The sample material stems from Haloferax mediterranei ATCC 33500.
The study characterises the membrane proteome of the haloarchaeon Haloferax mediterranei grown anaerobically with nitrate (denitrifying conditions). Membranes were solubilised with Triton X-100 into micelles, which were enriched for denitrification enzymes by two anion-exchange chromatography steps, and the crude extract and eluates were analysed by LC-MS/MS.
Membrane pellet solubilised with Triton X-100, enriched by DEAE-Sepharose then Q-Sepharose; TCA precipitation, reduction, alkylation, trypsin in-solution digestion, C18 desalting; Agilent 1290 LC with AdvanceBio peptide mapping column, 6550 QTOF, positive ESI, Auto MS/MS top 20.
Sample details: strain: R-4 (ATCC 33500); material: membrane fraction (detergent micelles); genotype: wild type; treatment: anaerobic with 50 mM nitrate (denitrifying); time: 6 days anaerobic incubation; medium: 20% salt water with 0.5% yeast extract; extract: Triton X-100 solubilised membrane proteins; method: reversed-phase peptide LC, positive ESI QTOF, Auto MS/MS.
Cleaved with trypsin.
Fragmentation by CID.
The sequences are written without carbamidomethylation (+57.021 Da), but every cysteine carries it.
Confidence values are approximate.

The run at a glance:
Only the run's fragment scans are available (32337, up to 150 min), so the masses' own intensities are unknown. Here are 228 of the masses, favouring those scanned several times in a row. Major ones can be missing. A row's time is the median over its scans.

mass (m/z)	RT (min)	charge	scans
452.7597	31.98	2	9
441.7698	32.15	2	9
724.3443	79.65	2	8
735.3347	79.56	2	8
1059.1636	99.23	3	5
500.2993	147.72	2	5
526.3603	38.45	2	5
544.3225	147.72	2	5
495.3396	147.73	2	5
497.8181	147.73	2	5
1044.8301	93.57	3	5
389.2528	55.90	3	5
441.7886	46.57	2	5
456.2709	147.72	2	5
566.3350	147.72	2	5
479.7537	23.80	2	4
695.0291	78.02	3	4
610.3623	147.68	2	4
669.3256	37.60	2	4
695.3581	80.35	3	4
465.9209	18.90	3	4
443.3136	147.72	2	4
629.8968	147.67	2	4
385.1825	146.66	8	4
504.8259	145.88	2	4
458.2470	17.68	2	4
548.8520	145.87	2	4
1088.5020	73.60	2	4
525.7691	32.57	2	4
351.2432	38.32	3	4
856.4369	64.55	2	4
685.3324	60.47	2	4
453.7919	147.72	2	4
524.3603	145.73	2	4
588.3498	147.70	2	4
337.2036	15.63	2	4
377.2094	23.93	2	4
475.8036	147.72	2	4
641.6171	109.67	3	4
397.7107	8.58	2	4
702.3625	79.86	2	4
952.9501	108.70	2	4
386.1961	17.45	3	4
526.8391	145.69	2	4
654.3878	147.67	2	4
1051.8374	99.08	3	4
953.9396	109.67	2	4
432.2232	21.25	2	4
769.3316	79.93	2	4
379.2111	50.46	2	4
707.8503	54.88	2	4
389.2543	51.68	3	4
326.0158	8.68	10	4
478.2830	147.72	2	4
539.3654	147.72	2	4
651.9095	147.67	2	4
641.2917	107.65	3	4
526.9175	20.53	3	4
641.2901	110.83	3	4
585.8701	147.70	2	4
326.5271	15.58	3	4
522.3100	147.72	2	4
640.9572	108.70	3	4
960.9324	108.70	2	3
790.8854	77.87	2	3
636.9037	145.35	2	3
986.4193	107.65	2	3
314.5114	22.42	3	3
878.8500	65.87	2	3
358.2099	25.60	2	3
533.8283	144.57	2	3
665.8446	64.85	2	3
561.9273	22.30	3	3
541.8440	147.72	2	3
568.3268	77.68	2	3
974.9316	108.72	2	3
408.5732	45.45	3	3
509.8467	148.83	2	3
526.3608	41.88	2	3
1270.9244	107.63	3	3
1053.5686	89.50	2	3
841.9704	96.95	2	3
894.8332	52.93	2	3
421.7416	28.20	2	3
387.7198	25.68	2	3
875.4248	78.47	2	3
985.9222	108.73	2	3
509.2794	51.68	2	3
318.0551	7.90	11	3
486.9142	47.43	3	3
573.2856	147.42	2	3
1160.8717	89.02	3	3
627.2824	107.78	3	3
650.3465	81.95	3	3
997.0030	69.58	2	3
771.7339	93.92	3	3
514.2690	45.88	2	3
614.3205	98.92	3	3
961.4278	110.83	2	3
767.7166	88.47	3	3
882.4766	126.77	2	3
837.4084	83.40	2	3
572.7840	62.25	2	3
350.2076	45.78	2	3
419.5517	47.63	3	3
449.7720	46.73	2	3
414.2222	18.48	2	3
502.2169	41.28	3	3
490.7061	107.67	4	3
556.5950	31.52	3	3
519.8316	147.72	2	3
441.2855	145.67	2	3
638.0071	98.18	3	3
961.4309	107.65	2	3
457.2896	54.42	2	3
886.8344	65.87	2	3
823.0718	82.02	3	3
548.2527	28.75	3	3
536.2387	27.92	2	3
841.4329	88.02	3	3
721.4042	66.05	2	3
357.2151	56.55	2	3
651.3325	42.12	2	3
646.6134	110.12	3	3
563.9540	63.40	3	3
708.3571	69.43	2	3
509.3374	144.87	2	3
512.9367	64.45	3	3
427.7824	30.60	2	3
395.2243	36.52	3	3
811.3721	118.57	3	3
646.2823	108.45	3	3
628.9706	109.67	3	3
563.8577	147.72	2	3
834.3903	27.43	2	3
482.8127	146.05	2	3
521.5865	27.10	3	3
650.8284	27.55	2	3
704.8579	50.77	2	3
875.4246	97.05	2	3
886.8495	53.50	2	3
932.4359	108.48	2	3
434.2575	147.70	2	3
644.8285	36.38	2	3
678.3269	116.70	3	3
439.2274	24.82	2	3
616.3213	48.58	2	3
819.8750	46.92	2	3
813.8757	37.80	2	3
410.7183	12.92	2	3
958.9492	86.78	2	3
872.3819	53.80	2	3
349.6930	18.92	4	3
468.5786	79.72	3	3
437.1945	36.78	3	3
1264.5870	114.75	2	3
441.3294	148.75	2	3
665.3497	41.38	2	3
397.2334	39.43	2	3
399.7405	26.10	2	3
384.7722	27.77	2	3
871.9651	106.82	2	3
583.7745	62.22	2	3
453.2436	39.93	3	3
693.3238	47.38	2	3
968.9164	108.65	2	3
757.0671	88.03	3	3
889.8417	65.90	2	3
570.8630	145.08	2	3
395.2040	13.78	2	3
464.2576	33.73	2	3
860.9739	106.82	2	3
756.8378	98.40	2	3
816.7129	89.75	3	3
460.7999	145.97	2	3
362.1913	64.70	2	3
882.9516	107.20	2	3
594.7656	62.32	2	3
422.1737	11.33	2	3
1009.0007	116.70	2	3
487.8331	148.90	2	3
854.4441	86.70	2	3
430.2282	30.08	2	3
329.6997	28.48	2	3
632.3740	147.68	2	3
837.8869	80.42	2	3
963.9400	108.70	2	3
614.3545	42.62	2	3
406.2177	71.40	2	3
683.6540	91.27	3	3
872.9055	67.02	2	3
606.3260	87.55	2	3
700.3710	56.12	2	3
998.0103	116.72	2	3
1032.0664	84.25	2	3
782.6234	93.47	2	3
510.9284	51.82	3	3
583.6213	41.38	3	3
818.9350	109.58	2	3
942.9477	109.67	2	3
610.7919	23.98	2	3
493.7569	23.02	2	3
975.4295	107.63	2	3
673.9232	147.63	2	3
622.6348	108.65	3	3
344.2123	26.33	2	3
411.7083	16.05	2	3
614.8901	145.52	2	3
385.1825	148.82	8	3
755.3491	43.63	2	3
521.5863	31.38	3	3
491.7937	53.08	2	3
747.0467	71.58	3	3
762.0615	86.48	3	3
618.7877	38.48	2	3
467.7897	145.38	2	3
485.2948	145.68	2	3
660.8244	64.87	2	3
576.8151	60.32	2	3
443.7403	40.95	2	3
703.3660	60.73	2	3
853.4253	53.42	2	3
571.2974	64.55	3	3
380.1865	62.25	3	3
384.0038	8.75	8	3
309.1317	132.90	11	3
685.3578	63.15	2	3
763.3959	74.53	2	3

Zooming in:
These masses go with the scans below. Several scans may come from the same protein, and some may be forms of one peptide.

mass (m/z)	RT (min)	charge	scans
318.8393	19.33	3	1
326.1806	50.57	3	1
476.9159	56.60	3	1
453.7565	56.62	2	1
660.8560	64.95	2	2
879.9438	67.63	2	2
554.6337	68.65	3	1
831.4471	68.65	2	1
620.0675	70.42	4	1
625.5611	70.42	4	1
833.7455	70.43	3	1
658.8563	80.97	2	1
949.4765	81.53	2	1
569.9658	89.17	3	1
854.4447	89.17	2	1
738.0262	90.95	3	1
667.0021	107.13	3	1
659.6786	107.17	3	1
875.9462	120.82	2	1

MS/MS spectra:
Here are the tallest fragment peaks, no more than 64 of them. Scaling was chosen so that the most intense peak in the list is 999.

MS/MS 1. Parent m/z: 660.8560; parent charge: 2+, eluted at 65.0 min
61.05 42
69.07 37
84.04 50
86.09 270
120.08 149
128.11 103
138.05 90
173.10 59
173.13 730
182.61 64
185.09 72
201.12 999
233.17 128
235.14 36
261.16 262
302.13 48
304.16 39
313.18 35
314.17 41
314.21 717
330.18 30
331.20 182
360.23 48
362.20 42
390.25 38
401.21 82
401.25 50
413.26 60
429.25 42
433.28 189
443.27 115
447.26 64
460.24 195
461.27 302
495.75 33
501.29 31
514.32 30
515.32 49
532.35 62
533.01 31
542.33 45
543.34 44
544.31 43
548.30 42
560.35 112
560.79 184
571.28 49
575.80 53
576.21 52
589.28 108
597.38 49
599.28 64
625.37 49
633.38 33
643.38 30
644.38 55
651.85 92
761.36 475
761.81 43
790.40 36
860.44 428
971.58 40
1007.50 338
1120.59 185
Top candidate: SILFVTAEEPSK (confidence 0.99)
Identified fragments: 84.04 (imm(E-H2O)), 86.09 (imm(L/I)), 120.08 (imm(F)), 173.13 (a2), 201.12 (b2), 261.16 (LF internal), 302.13 (TAE internal), 313.18 (y3-H2O), 314.17 (y3-NH3), 314.21 (b3), 331.20 (y3), 360.23 (LFV internal), 433.28 (a4), 443.27 (b4-H2O), 460.24 (y4), 461.27 (b4), 532.35 (a5), 542.33 (b5-H2O), 560.35 (b5), 560.79 (y10^2), 571.28 (y5-H2O), 589.28 (y5), 643.38 (b6-H2O), 651.85 (prec-H2O^2), 761.36 (y7), 860.44 (y8), 1007.50 (y9), 1120.59 (y10)

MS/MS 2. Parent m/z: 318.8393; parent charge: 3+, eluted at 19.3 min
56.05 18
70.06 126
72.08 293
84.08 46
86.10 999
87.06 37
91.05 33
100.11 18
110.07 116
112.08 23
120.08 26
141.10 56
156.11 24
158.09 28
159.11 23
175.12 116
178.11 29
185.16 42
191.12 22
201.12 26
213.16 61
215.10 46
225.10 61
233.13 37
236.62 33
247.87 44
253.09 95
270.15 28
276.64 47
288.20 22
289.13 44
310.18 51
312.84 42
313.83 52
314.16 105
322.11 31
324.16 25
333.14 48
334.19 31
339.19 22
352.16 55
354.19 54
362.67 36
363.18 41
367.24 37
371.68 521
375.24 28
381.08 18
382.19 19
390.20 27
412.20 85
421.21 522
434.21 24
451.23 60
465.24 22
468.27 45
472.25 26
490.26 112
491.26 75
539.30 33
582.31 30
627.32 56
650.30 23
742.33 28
Top candidate: not identified

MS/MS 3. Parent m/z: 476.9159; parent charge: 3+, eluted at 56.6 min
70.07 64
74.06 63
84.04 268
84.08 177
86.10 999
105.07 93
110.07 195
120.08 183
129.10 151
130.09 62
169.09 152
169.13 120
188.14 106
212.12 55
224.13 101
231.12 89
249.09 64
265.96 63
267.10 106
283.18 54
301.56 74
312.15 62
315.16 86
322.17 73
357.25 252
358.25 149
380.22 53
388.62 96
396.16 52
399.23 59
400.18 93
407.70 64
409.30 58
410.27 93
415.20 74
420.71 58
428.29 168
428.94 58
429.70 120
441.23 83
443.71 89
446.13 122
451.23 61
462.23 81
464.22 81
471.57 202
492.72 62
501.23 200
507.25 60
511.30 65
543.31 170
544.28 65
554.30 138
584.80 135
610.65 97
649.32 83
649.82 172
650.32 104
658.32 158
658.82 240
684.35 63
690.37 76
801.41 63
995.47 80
Top candidate: unidentified

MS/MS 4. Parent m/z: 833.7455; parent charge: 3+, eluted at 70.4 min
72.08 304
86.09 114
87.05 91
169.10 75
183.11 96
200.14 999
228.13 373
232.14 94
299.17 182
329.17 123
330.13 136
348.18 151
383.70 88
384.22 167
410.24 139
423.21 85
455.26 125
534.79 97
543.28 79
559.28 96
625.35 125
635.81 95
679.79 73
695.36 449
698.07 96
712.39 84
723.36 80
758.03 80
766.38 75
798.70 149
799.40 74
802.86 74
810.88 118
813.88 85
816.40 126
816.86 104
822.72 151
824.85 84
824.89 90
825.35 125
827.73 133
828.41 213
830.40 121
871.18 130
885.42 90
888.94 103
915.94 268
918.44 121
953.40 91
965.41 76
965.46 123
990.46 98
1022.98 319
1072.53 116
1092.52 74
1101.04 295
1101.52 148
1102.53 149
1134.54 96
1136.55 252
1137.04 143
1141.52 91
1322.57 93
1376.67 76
Top candidate: none found

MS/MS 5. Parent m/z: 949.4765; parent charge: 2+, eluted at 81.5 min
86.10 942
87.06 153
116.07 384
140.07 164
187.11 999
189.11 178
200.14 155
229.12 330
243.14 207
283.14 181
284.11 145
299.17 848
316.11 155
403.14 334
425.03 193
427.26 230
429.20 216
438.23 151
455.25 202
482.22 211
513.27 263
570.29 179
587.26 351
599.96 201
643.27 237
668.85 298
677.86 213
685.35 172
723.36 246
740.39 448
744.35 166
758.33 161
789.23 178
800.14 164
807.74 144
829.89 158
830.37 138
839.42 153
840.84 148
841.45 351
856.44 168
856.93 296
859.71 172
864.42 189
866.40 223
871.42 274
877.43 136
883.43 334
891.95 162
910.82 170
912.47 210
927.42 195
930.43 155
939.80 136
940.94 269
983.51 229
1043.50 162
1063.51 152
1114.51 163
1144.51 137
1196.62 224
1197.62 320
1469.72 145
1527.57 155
Top candidate: NLAGVDVATAANVSAEDLAP (confidence 0.99)
Identified fragments: 86.10 (imm(L/I)), 87.06 (a1), 116.07 (y1), 187.11 (y2), 200.14 (a2), 299.17 (b3), 316.11 (AED internal), 403.14 (SAED internal), 438.23 (b5-NH3), 455.25 (b5), 570.29 (b6), 723.36 (b8-NH3), 740.39 (b8), 841.45 (b9), 912.47 (b10), 983.51 (b11), 1196.62 (b13), 1197.62 (b13 isotope)

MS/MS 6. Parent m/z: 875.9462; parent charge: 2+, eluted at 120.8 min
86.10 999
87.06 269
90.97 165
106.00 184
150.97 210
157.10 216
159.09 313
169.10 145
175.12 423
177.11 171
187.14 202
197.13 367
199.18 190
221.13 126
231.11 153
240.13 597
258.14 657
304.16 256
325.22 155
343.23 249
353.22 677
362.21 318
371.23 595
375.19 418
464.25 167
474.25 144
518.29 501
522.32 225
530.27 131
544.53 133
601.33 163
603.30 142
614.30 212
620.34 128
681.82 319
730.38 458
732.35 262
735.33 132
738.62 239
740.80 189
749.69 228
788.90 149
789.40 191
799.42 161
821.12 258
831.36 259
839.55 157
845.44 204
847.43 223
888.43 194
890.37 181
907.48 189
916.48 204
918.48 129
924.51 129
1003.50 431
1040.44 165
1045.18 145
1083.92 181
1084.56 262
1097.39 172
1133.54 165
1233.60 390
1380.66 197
Top candidate: [Carbamyl]-LTLFTESAIEEVAER (confidence 0.90)
Identified fragments: 86.10 (imm(L/I)), 157.10 (b1), 175.12 (y1), 240.13 (b2-H2O), 258.14 (b2), 304.16 (y2), 353.22 (b3-H2O), 362.21 (TLF internal), 371.23 (b3), 375.19 (y3), 518.29 (b4), 601.33 (b5-H2O), 603.30 (y5), 681.82 (y12-H2O^2), 730.38 (b6-H2O), 732.35 (y6), 788.90 (y14-H2O^2), 789.40 (y14-NH3^2), 845.44 (y7), 888.43 (b8-H2O), 916.48 (y8), 1003.50 (y9), 1233.60 (y11), 1380.66 (y12)

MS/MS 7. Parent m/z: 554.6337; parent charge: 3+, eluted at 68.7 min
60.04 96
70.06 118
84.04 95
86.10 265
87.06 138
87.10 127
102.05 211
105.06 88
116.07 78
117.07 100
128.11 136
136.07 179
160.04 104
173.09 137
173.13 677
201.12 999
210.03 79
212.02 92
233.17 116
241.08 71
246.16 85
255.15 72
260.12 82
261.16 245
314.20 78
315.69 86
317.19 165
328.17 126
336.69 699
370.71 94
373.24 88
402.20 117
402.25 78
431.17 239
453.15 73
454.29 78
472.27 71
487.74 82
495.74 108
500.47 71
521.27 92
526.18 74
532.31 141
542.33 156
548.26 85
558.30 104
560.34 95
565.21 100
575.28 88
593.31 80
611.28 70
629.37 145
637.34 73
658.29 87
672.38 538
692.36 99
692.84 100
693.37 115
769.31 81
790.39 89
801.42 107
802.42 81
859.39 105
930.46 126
Against scan 1, the neutral mass is about 341.18 Da heavier. The peaks in common include that scan's b2, b3 and b5. Moved by the same mass: scan 1's y3 to 672.38 (y6 here), y4 to 801.42 (y7 here), y5 to 930.46 (y8 here).
Top candidate: SILFVTAEEPSK[Carbamyl]AAR (confidence 0.90)
Identified fragments: 60.04 (a1), 70.06 (imm(P)), 86.10 (imm(L/I)), 102.05 (imm(E)), 173.09 (TA internal), 173.13 (a2), 201.12 (b2), 246.16 (y2), 314.20 (b3), 317.19 (y3), 328.17 (y6-NH3^2), 336.69 (y6^2), 542.33 (b5-H2O), 558.30 (y5-NH3), 560.34 (b5), 672.38 (y6), 801.42 (y7), 930.46 (y8)

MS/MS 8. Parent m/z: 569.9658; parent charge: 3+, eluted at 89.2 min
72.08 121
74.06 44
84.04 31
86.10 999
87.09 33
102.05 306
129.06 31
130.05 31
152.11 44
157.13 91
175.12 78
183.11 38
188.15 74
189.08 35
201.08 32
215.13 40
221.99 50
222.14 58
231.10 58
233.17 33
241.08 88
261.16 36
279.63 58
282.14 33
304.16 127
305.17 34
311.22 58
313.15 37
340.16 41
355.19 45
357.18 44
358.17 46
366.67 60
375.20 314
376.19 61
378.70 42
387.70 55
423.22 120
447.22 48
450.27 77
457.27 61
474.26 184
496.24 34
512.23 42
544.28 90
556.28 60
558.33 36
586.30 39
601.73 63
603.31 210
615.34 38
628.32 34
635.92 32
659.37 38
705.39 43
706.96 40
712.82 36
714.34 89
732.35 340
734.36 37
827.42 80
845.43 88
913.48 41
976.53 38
Relative to scan 6, this peptide measures about 43.00 Da lighter. The peaks in common include scan 6's y1, y2, y3, y5, y6 and y7.
Top candidate: LTLFTESAIEEVAER (confidence 0.99)
Identified fragments: 72.08 (imm(V)), 84.04 (imm(E-H2O)), 86.10 (imm(L/I)), 102.05 (imm(E)), 175.12 (y1), 201.08 (AE internal), 233.17 (LF-CO internal), 261.16 (LF internal), 304.16 (y2), 357.18 (y3-H2O), 358.17 (y3-NH3), 366.67 (y6^2), 375.20 (y3), 423.22 (y7^2), 457.27 (b4-H2O), 474.26 (y4), 558.33 (b5-H2O), 603.31 (y5), 714.34 (y6-H2O), 732.35 (y6), 827.42 (y7-H2O), 845.43 (y7), 976.53 (b9)

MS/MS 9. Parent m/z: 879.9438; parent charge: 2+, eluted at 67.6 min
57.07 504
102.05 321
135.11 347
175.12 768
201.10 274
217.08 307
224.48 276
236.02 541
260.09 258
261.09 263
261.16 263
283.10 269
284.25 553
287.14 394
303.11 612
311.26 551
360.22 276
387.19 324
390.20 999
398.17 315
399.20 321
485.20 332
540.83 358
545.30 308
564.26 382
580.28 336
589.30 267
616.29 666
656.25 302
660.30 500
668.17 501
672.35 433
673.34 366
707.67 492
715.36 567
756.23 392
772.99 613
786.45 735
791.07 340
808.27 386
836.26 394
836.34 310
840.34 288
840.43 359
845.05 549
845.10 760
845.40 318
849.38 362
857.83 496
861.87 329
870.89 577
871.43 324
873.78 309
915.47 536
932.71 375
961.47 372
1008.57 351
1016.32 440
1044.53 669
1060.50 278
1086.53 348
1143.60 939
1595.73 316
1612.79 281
Top candidate: AAGSESLVEELQNANVK (confidence 0.99)
Identified fragments: 102.05 (imm(E)), 287.14 (b4), 398.17 (b5-H2O), 399.20 (NANV internal), 485.20 (b6-H2O), 545.30 (y5), 616.29 (b7), 715.36 (b8), 786.45 (y7), 871.43 (prec-NH3^2), 1044.53 (y9), 1086.53 (b11), 1143.60 (y10), 1612.79 (b16)

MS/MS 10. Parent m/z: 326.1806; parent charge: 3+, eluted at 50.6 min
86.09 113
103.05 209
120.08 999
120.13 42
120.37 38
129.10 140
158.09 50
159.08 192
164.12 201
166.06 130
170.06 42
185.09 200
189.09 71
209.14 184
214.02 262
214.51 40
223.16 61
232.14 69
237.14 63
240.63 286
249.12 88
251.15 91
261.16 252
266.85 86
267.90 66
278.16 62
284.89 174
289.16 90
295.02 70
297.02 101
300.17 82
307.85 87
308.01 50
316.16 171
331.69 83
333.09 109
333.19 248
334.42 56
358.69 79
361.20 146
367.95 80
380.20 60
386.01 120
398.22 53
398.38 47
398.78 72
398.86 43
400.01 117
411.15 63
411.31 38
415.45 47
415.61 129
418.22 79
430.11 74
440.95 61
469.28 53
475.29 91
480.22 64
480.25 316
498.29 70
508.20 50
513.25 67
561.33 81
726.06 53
Top candidate: FLHVFTGR (confidence 0.90)
Identified fragments: 86.09 (imm(L/I)), 120.08 (imm(F)), 232.14 (y2), 240.63 (y4^2), 261.16 (b2), 316.16 (y3-NH3), 333.19 (y3), 398.22 (b3), 480.25 (y4)

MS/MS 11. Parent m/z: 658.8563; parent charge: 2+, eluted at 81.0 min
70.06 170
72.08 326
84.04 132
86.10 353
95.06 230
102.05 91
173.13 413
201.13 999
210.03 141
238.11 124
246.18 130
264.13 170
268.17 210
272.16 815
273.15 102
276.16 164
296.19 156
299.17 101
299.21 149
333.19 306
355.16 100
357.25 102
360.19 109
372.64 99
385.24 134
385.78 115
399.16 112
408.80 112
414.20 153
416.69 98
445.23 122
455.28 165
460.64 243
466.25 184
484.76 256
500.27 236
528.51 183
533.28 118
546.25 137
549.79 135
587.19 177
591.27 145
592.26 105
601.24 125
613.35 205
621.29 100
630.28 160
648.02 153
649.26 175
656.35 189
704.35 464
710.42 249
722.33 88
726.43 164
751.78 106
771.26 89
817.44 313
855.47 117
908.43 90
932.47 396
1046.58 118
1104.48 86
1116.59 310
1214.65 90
Top candidate: SLALDILEEGTR (confidence 0.99)
Identified fragments: 84.04 (imm(E-H2O)), 86.10 (imm(L/I)), 102.05 (imm(E)), 173.13 (a2), 201.13 (b2), 272.16 (b3), 276.16 (y2), 333.19 (y3), 357.25 (a4), 385.24 (b4), 500.27 (b5), 549.79 (y10-H2O^2), 591.27 (y5), 613.35 (b6), 704.35 (y6), 726.43 (b7), 817.44 (y7), 855.47 (b8), 932.47 (y8), 1116.59 (y10)

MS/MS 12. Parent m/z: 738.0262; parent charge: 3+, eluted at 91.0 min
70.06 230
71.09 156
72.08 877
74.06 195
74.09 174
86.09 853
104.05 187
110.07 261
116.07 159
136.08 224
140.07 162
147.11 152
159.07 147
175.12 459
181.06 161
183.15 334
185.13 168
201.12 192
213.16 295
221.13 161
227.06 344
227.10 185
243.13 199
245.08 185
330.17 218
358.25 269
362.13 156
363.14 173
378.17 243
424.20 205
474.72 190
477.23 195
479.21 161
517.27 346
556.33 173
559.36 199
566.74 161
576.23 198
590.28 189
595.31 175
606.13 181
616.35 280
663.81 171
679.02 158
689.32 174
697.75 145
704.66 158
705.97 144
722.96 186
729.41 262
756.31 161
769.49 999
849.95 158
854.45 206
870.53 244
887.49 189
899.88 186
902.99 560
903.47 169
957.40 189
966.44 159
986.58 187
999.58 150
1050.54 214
Top candidate: EDYPAVADHEVVSALVAAAER (confidence 0.90)
Identified fragments: 70.06 (imm(P)), 72.08 (imm(V)), 86.09 (imm(L/I)), 110.07 (imm(H)), 136.08 (imm(Y)), 175.12 (y1), 227.06 (b2-H2O), 245.08 (b2), 517.27 (y5), 576.23 (b5), 616.35 (y6), 854.45 (y17^2), 887.49 (y9), 902.99 (y18^2), 986.58 (y10)

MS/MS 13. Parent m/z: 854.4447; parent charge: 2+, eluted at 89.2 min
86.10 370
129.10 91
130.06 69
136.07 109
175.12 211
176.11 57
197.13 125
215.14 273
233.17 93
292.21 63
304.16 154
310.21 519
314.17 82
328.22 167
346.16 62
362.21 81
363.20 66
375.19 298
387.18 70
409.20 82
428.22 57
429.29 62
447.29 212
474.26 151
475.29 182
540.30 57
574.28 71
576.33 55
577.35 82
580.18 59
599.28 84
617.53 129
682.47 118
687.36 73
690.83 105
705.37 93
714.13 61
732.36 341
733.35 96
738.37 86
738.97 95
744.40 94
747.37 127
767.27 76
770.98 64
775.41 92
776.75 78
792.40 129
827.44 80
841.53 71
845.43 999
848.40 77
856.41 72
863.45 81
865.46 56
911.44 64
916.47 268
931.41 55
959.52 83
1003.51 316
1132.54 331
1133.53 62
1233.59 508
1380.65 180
The same neutral mass as scan 8, in a different charge state and at about the same time. Recurring here: that scan's y1, y2, y3, y4, y6 and y7.
Top candidate: LTLFTESAIEEVAER (confidence 0.99)
Identified fragments: 86.10 (imm(L/I)), 175.12 (y1), 197.13 (b2-H2O), 215.14 (b2), 304.16 (y2), 310.21 (b3-H2O), 314.17 (AIE internal), 328.22 (b3), 375.19 (y3), 447.29 (a4), 474.26 (y4), 475.29 (b4), 576.33 (b5), 687.36 (b6-H2O), 690.83 (y12^2), 705.37 (b6), 732.36 (y6), 738.37 (y13-H2O^2), 747.37 (y13^2), 792.40 (b7), 827.44 (y7-H2O), 845.43 (y7), 863.45 (b8), 916.47 (y8), 1003.51 (y9), 1132.54 (y10), 1233.59 (y11), 1380.65 (y12)

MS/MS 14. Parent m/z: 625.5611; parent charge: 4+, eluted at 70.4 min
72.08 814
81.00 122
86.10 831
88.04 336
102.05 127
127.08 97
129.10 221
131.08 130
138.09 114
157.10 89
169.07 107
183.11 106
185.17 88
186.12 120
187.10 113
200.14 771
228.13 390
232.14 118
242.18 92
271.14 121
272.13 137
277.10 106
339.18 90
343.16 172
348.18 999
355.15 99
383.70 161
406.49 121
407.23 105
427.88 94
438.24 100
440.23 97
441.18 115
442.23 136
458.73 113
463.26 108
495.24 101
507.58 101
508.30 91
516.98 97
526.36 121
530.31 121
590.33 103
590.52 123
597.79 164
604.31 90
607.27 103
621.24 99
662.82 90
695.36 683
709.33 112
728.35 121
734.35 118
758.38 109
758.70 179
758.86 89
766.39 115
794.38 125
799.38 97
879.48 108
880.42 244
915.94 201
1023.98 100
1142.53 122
Top candidate: unassigned

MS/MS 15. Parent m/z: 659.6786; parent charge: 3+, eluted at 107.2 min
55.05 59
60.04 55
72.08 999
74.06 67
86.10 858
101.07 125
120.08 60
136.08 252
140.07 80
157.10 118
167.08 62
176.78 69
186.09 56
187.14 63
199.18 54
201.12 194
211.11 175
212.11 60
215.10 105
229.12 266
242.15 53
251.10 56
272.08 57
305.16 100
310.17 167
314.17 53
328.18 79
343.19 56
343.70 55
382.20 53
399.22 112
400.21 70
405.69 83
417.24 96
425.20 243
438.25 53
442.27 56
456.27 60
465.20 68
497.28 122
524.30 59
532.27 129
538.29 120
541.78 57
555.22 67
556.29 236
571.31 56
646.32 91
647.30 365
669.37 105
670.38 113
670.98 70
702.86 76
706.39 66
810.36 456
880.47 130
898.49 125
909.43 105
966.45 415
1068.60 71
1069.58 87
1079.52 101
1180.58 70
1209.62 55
Top candidate: EVVDLLQTLGVYDDIER (confidence 0.99)
Identified fragments: 72.08 (imm(V)), 74.06 (imm(T)), 86.10 (imm(L/I)), 101.07 (imm(Q)), 136.08 (imm(Y)), 157.10 (GV internal), 201.12 (a2), 211.11 (b2-H2O), 212.11 (b2-H2O isotope), 215.10 (VD internal), 229.12 (b2), 310.17 (b3-H2O), 314.17 (VVD internal), 328.18 (b3), 400.21 (y3-NH3), 405.69 (y6^2), 417.24 (y3), 425.20 (b4-H2O), 532.27 (y4), 538.29 (b5-H2O), 556.29 (b5), 646.32 (y11-NH3^2), 647.30 (y5), 669.37 (b6), 702.86 (y12-NH3^2), 810.36 (y6), 880.47 (b8-H2O), 898.49 (b8), 909.43 (y7), 966.45 (y8), 1068.60 (b10), 1079.52 (y9), 1180.58 (y10)

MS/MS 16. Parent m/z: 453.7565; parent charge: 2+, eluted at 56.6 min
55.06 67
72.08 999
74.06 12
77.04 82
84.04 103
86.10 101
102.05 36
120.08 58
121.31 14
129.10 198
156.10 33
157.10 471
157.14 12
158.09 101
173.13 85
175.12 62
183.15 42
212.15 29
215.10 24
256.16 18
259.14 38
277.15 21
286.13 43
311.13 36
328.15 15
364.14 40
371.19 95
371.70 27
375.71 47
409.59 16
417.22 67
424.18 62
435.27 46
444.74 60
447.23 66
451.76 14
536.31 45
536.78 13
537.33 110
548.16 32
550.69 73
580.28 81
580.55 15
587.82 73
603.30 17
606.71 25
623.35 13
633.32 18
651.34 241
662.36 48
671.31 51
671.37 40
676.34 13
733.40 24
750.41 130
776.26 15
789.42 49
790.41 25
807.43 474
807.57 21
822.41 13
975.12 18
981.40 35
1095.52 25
Top candidate: VGVDTFIR (confidence 0.99)
Identified fragments: 72.08 (imm(V)), 86.10 (imm(L/I)), 129.10 (a2), 157.10 (b2), 158.09 (y1-NH3), 175.12 (y1), 256.16 (b3), 371.19 (b4), 375.71 (y6^2), 435.27 (y3), 536.31 (y4), 651.34 (y5), 750.41 (y6), 789.42 (y7-H2O), 790.41 (y7-NH3), 807.43 (y7)

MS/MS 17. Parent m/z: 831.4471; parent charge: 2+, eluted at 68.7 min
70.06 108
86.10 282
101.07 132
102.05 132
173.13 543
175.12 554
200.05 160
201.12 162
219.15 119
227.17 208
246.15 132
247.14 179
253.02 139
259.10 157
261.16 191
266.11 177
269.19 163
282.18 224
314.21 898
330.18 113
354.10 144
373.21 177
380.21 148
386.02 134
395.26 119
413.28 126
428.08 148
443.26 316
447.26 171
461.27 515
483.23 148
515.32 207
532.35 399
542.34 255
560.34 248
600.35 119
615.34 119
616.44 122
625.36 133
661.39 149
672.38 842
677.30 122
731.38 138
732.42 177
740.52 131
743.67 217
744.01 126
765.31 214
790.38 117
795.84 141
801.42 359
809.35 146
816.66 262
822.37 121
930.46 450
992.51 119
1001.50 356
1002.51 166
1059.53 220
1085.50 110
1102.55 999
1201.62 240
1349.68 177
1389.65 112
The same neutral mass as scan 7, at another charge and at about the same time. Shared peaks include that scan's b2, b3, b5, y2, y6, y7 and y8.
Top candidate: SILFVTAEEPSK[Carbamyl]AAR (confidence 0.85) / another sequence or form (confidence 0.15)
Identified fragments: 70.06 (imm(P)), 86.10 (imm(L/I)), 173.13 (a2), 175.12 (y1), 201.12 (b2), 219.15 (FV-CO internal), 227.17 (IL internal), 246.15 (y2), 247.14 (FV internal), 261.16 (LF internal), 314.21 (b3), 330.18 (SK[Carbamyl]A internal), 443.26 (b4-H2O), 461.27 (b4), 532.35 (a5), 542.34 (b5-H2O), 560.34 (b5), 661.39 (b6), 672.38 (y6), 731.38 (y13^2), 732.42 (b7), 801.42 (y7), 930.46 (y8), 1001.50 (y9), 1085.50 (y10-NH3), 1102.55 (y10), 1201.62 (y11)

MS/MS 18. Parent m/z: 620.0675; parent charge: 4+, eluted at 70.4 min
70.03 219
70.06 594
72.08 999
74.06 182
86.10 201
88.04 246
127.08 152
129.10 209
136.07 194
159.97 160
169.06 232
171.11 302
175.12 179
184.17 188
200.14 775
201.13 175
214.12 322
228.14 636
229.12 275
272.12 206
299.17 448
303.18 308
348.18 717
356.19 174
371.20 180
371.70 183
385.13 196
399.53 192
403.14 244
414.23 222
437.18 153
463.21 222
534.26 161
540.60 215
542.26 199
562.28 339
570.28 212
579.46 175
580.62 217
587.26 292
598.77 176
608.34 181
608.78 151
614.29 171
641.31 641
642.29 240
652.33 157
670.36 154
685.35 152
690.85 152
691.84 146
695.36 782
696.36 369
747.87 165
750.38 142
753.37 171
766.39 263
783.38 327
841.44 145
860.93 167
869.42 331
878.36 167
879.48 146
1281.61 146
Compared with scan 5, this peptide measures about 579.30 Da heavier. Shared peaks include scan 5's b3 and b9. Shifted by that mass: that scan's y1 to 695.36 (y7 here), y2 to 766.39 (y8 here).
Top candidate: NLAGVDVATAANVSAEDLAPGTHAGR (confidence 0.99)
Identified fragments: 70.06 (imm(P)), 72.08 (imm(V)), 74.06 (imm(T)), 86.10 (imm(L/I)), 171.11 (VA internal), 175.12 (y1), 200.14 (a2), 214.12 (NV internal), 228.14 (b2), 272.12 (GVD internal), 299.17 (b3), 303.18 (y3), 348.18 (y7^2), 356.19 (b4), 403.14 (SAED internal), 562.28 (y11^2), 641.31 (y13^2), 652.33 (b7-NH3), 690.85 (y14^2), 695.36 (y7), 747.87 (y15^2), 766.39 (y8), 783.38 (y16^2), 841.44 (b9), 860.93 (y18-NH3^2), 869.42 (y18^2), 879.48 (y9), 1281.61 (y13)

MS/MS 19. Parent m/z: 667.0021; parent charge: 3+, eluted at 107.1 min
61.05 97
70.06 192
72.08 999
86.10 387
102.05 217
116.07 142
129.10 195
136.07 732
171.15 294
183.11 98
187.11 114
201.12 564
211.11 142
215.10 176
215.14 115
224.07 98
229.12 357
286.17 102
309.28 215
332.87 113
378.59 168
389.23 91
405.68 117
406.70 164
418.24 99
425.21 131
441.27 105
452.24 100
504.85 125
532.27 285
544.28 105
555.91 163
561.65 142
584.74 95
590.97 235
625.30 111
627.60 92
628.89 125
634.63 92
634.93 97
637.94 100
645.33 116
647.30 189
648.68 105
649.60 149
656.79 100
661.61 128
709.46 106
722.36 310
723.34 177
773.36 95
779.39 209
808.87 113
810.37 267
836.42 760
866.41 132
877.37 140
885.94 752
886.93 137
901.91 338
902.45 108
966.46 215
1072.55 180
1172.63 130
Top candidate: EVVDLLQTLGVYDDIER + a sodium ion in place of a proton (+21.982 Da) (site open) (confidence 0.40) / another sequence or form (confidence 0.60)
Identified fragments: 72.08 (imm(V)), 86.10 (imm(L/I)), 102.05 (a1), 136.07 (imm(Y)), 201.12 (a2), 211.11 (b2-H2O), 229.12 (b2), 405.68 (y6^2), 532.27 (y4), 590.97 (y15^3), 647.30 (y5), 810.37 (y6), 836.42 (y14^2), 885.94 (y15^2), 902.45 (b8-H2O), 966.46 (y8), 1072.55 (b10-H2O), 1172.63 (b11-NH3)

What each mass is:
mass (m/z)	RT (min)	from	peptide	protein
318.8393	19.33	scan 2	unassigned	-
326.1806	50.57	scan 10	FLHVFTGR	Recombinase RecA (I3R4P9)
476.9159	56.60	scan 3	unassigned	-
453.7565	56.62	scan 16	VGVDTFIR	udp
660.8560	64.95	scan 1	SILFVTAEEPSK	rpl4LP
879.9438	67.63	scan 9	AAGSESLVEELQNANVK	udp
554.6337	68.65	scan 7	SILFVTAEEPSK[Carbamyl]AAR	rpl4LP
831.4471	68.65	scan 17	SILFVTAEEPSK[Carbamyl]AAR	rpl4LP
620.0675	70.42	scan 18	NLAGVDVATAANVSAEDLAPGTHAGR	rpl4LP
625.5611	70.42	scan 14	unassigned	-
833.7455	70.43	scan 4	unassigned	-
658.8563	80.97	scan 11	SLALDILEEGTR	Recombinase RecA (I3R4P9)
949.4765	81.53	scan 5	NLAGVDVATAANVSAEDLAP	rpl4LP
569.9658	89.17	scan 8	LTLFTESAIEEVAER	rpl4LP
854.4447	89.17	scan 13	LTLFTESAIEEVAER	rpl4LP
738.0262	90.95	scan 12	EDYPAVADHEVVSALVAAAER	udp
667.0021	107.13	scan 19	EVVDLLQTLGVYDDIER + a sodium ion in place of a proton (+21.982 Da) (site open) (only a guess)	rpl4LP, if the peptide is right
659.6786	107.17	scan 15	EVVDLLQTLGVYDDIER	rpl4LP
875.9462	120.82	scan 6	[Carbamyl]-LTLFTESAIEEVAER	rpl4LP

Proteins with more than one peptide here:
- Scans 1, 5, 6, 7, 8, 13, 15, 17 and 18: 6 peptides of Large ribosomal subunit protein uL4 (rpl4LP, I3R7Q8). These scans cover residues 153-169 and 193-248 of its 248 residues. Scan 19 may belong here too.
- Scans 9, 12 and 16: 3 peptides of Nucleoside phosphorylase (udp, I3R534). These scans cover residues 88-95, 130-150 and 180-196 of its 272 residues.
- Scans 10 and 11: 2 peptides of Recombinase RecA (HFX_1502, I3R4P9). These scans cover residues 30-41 and 148-155 of its 203 residues.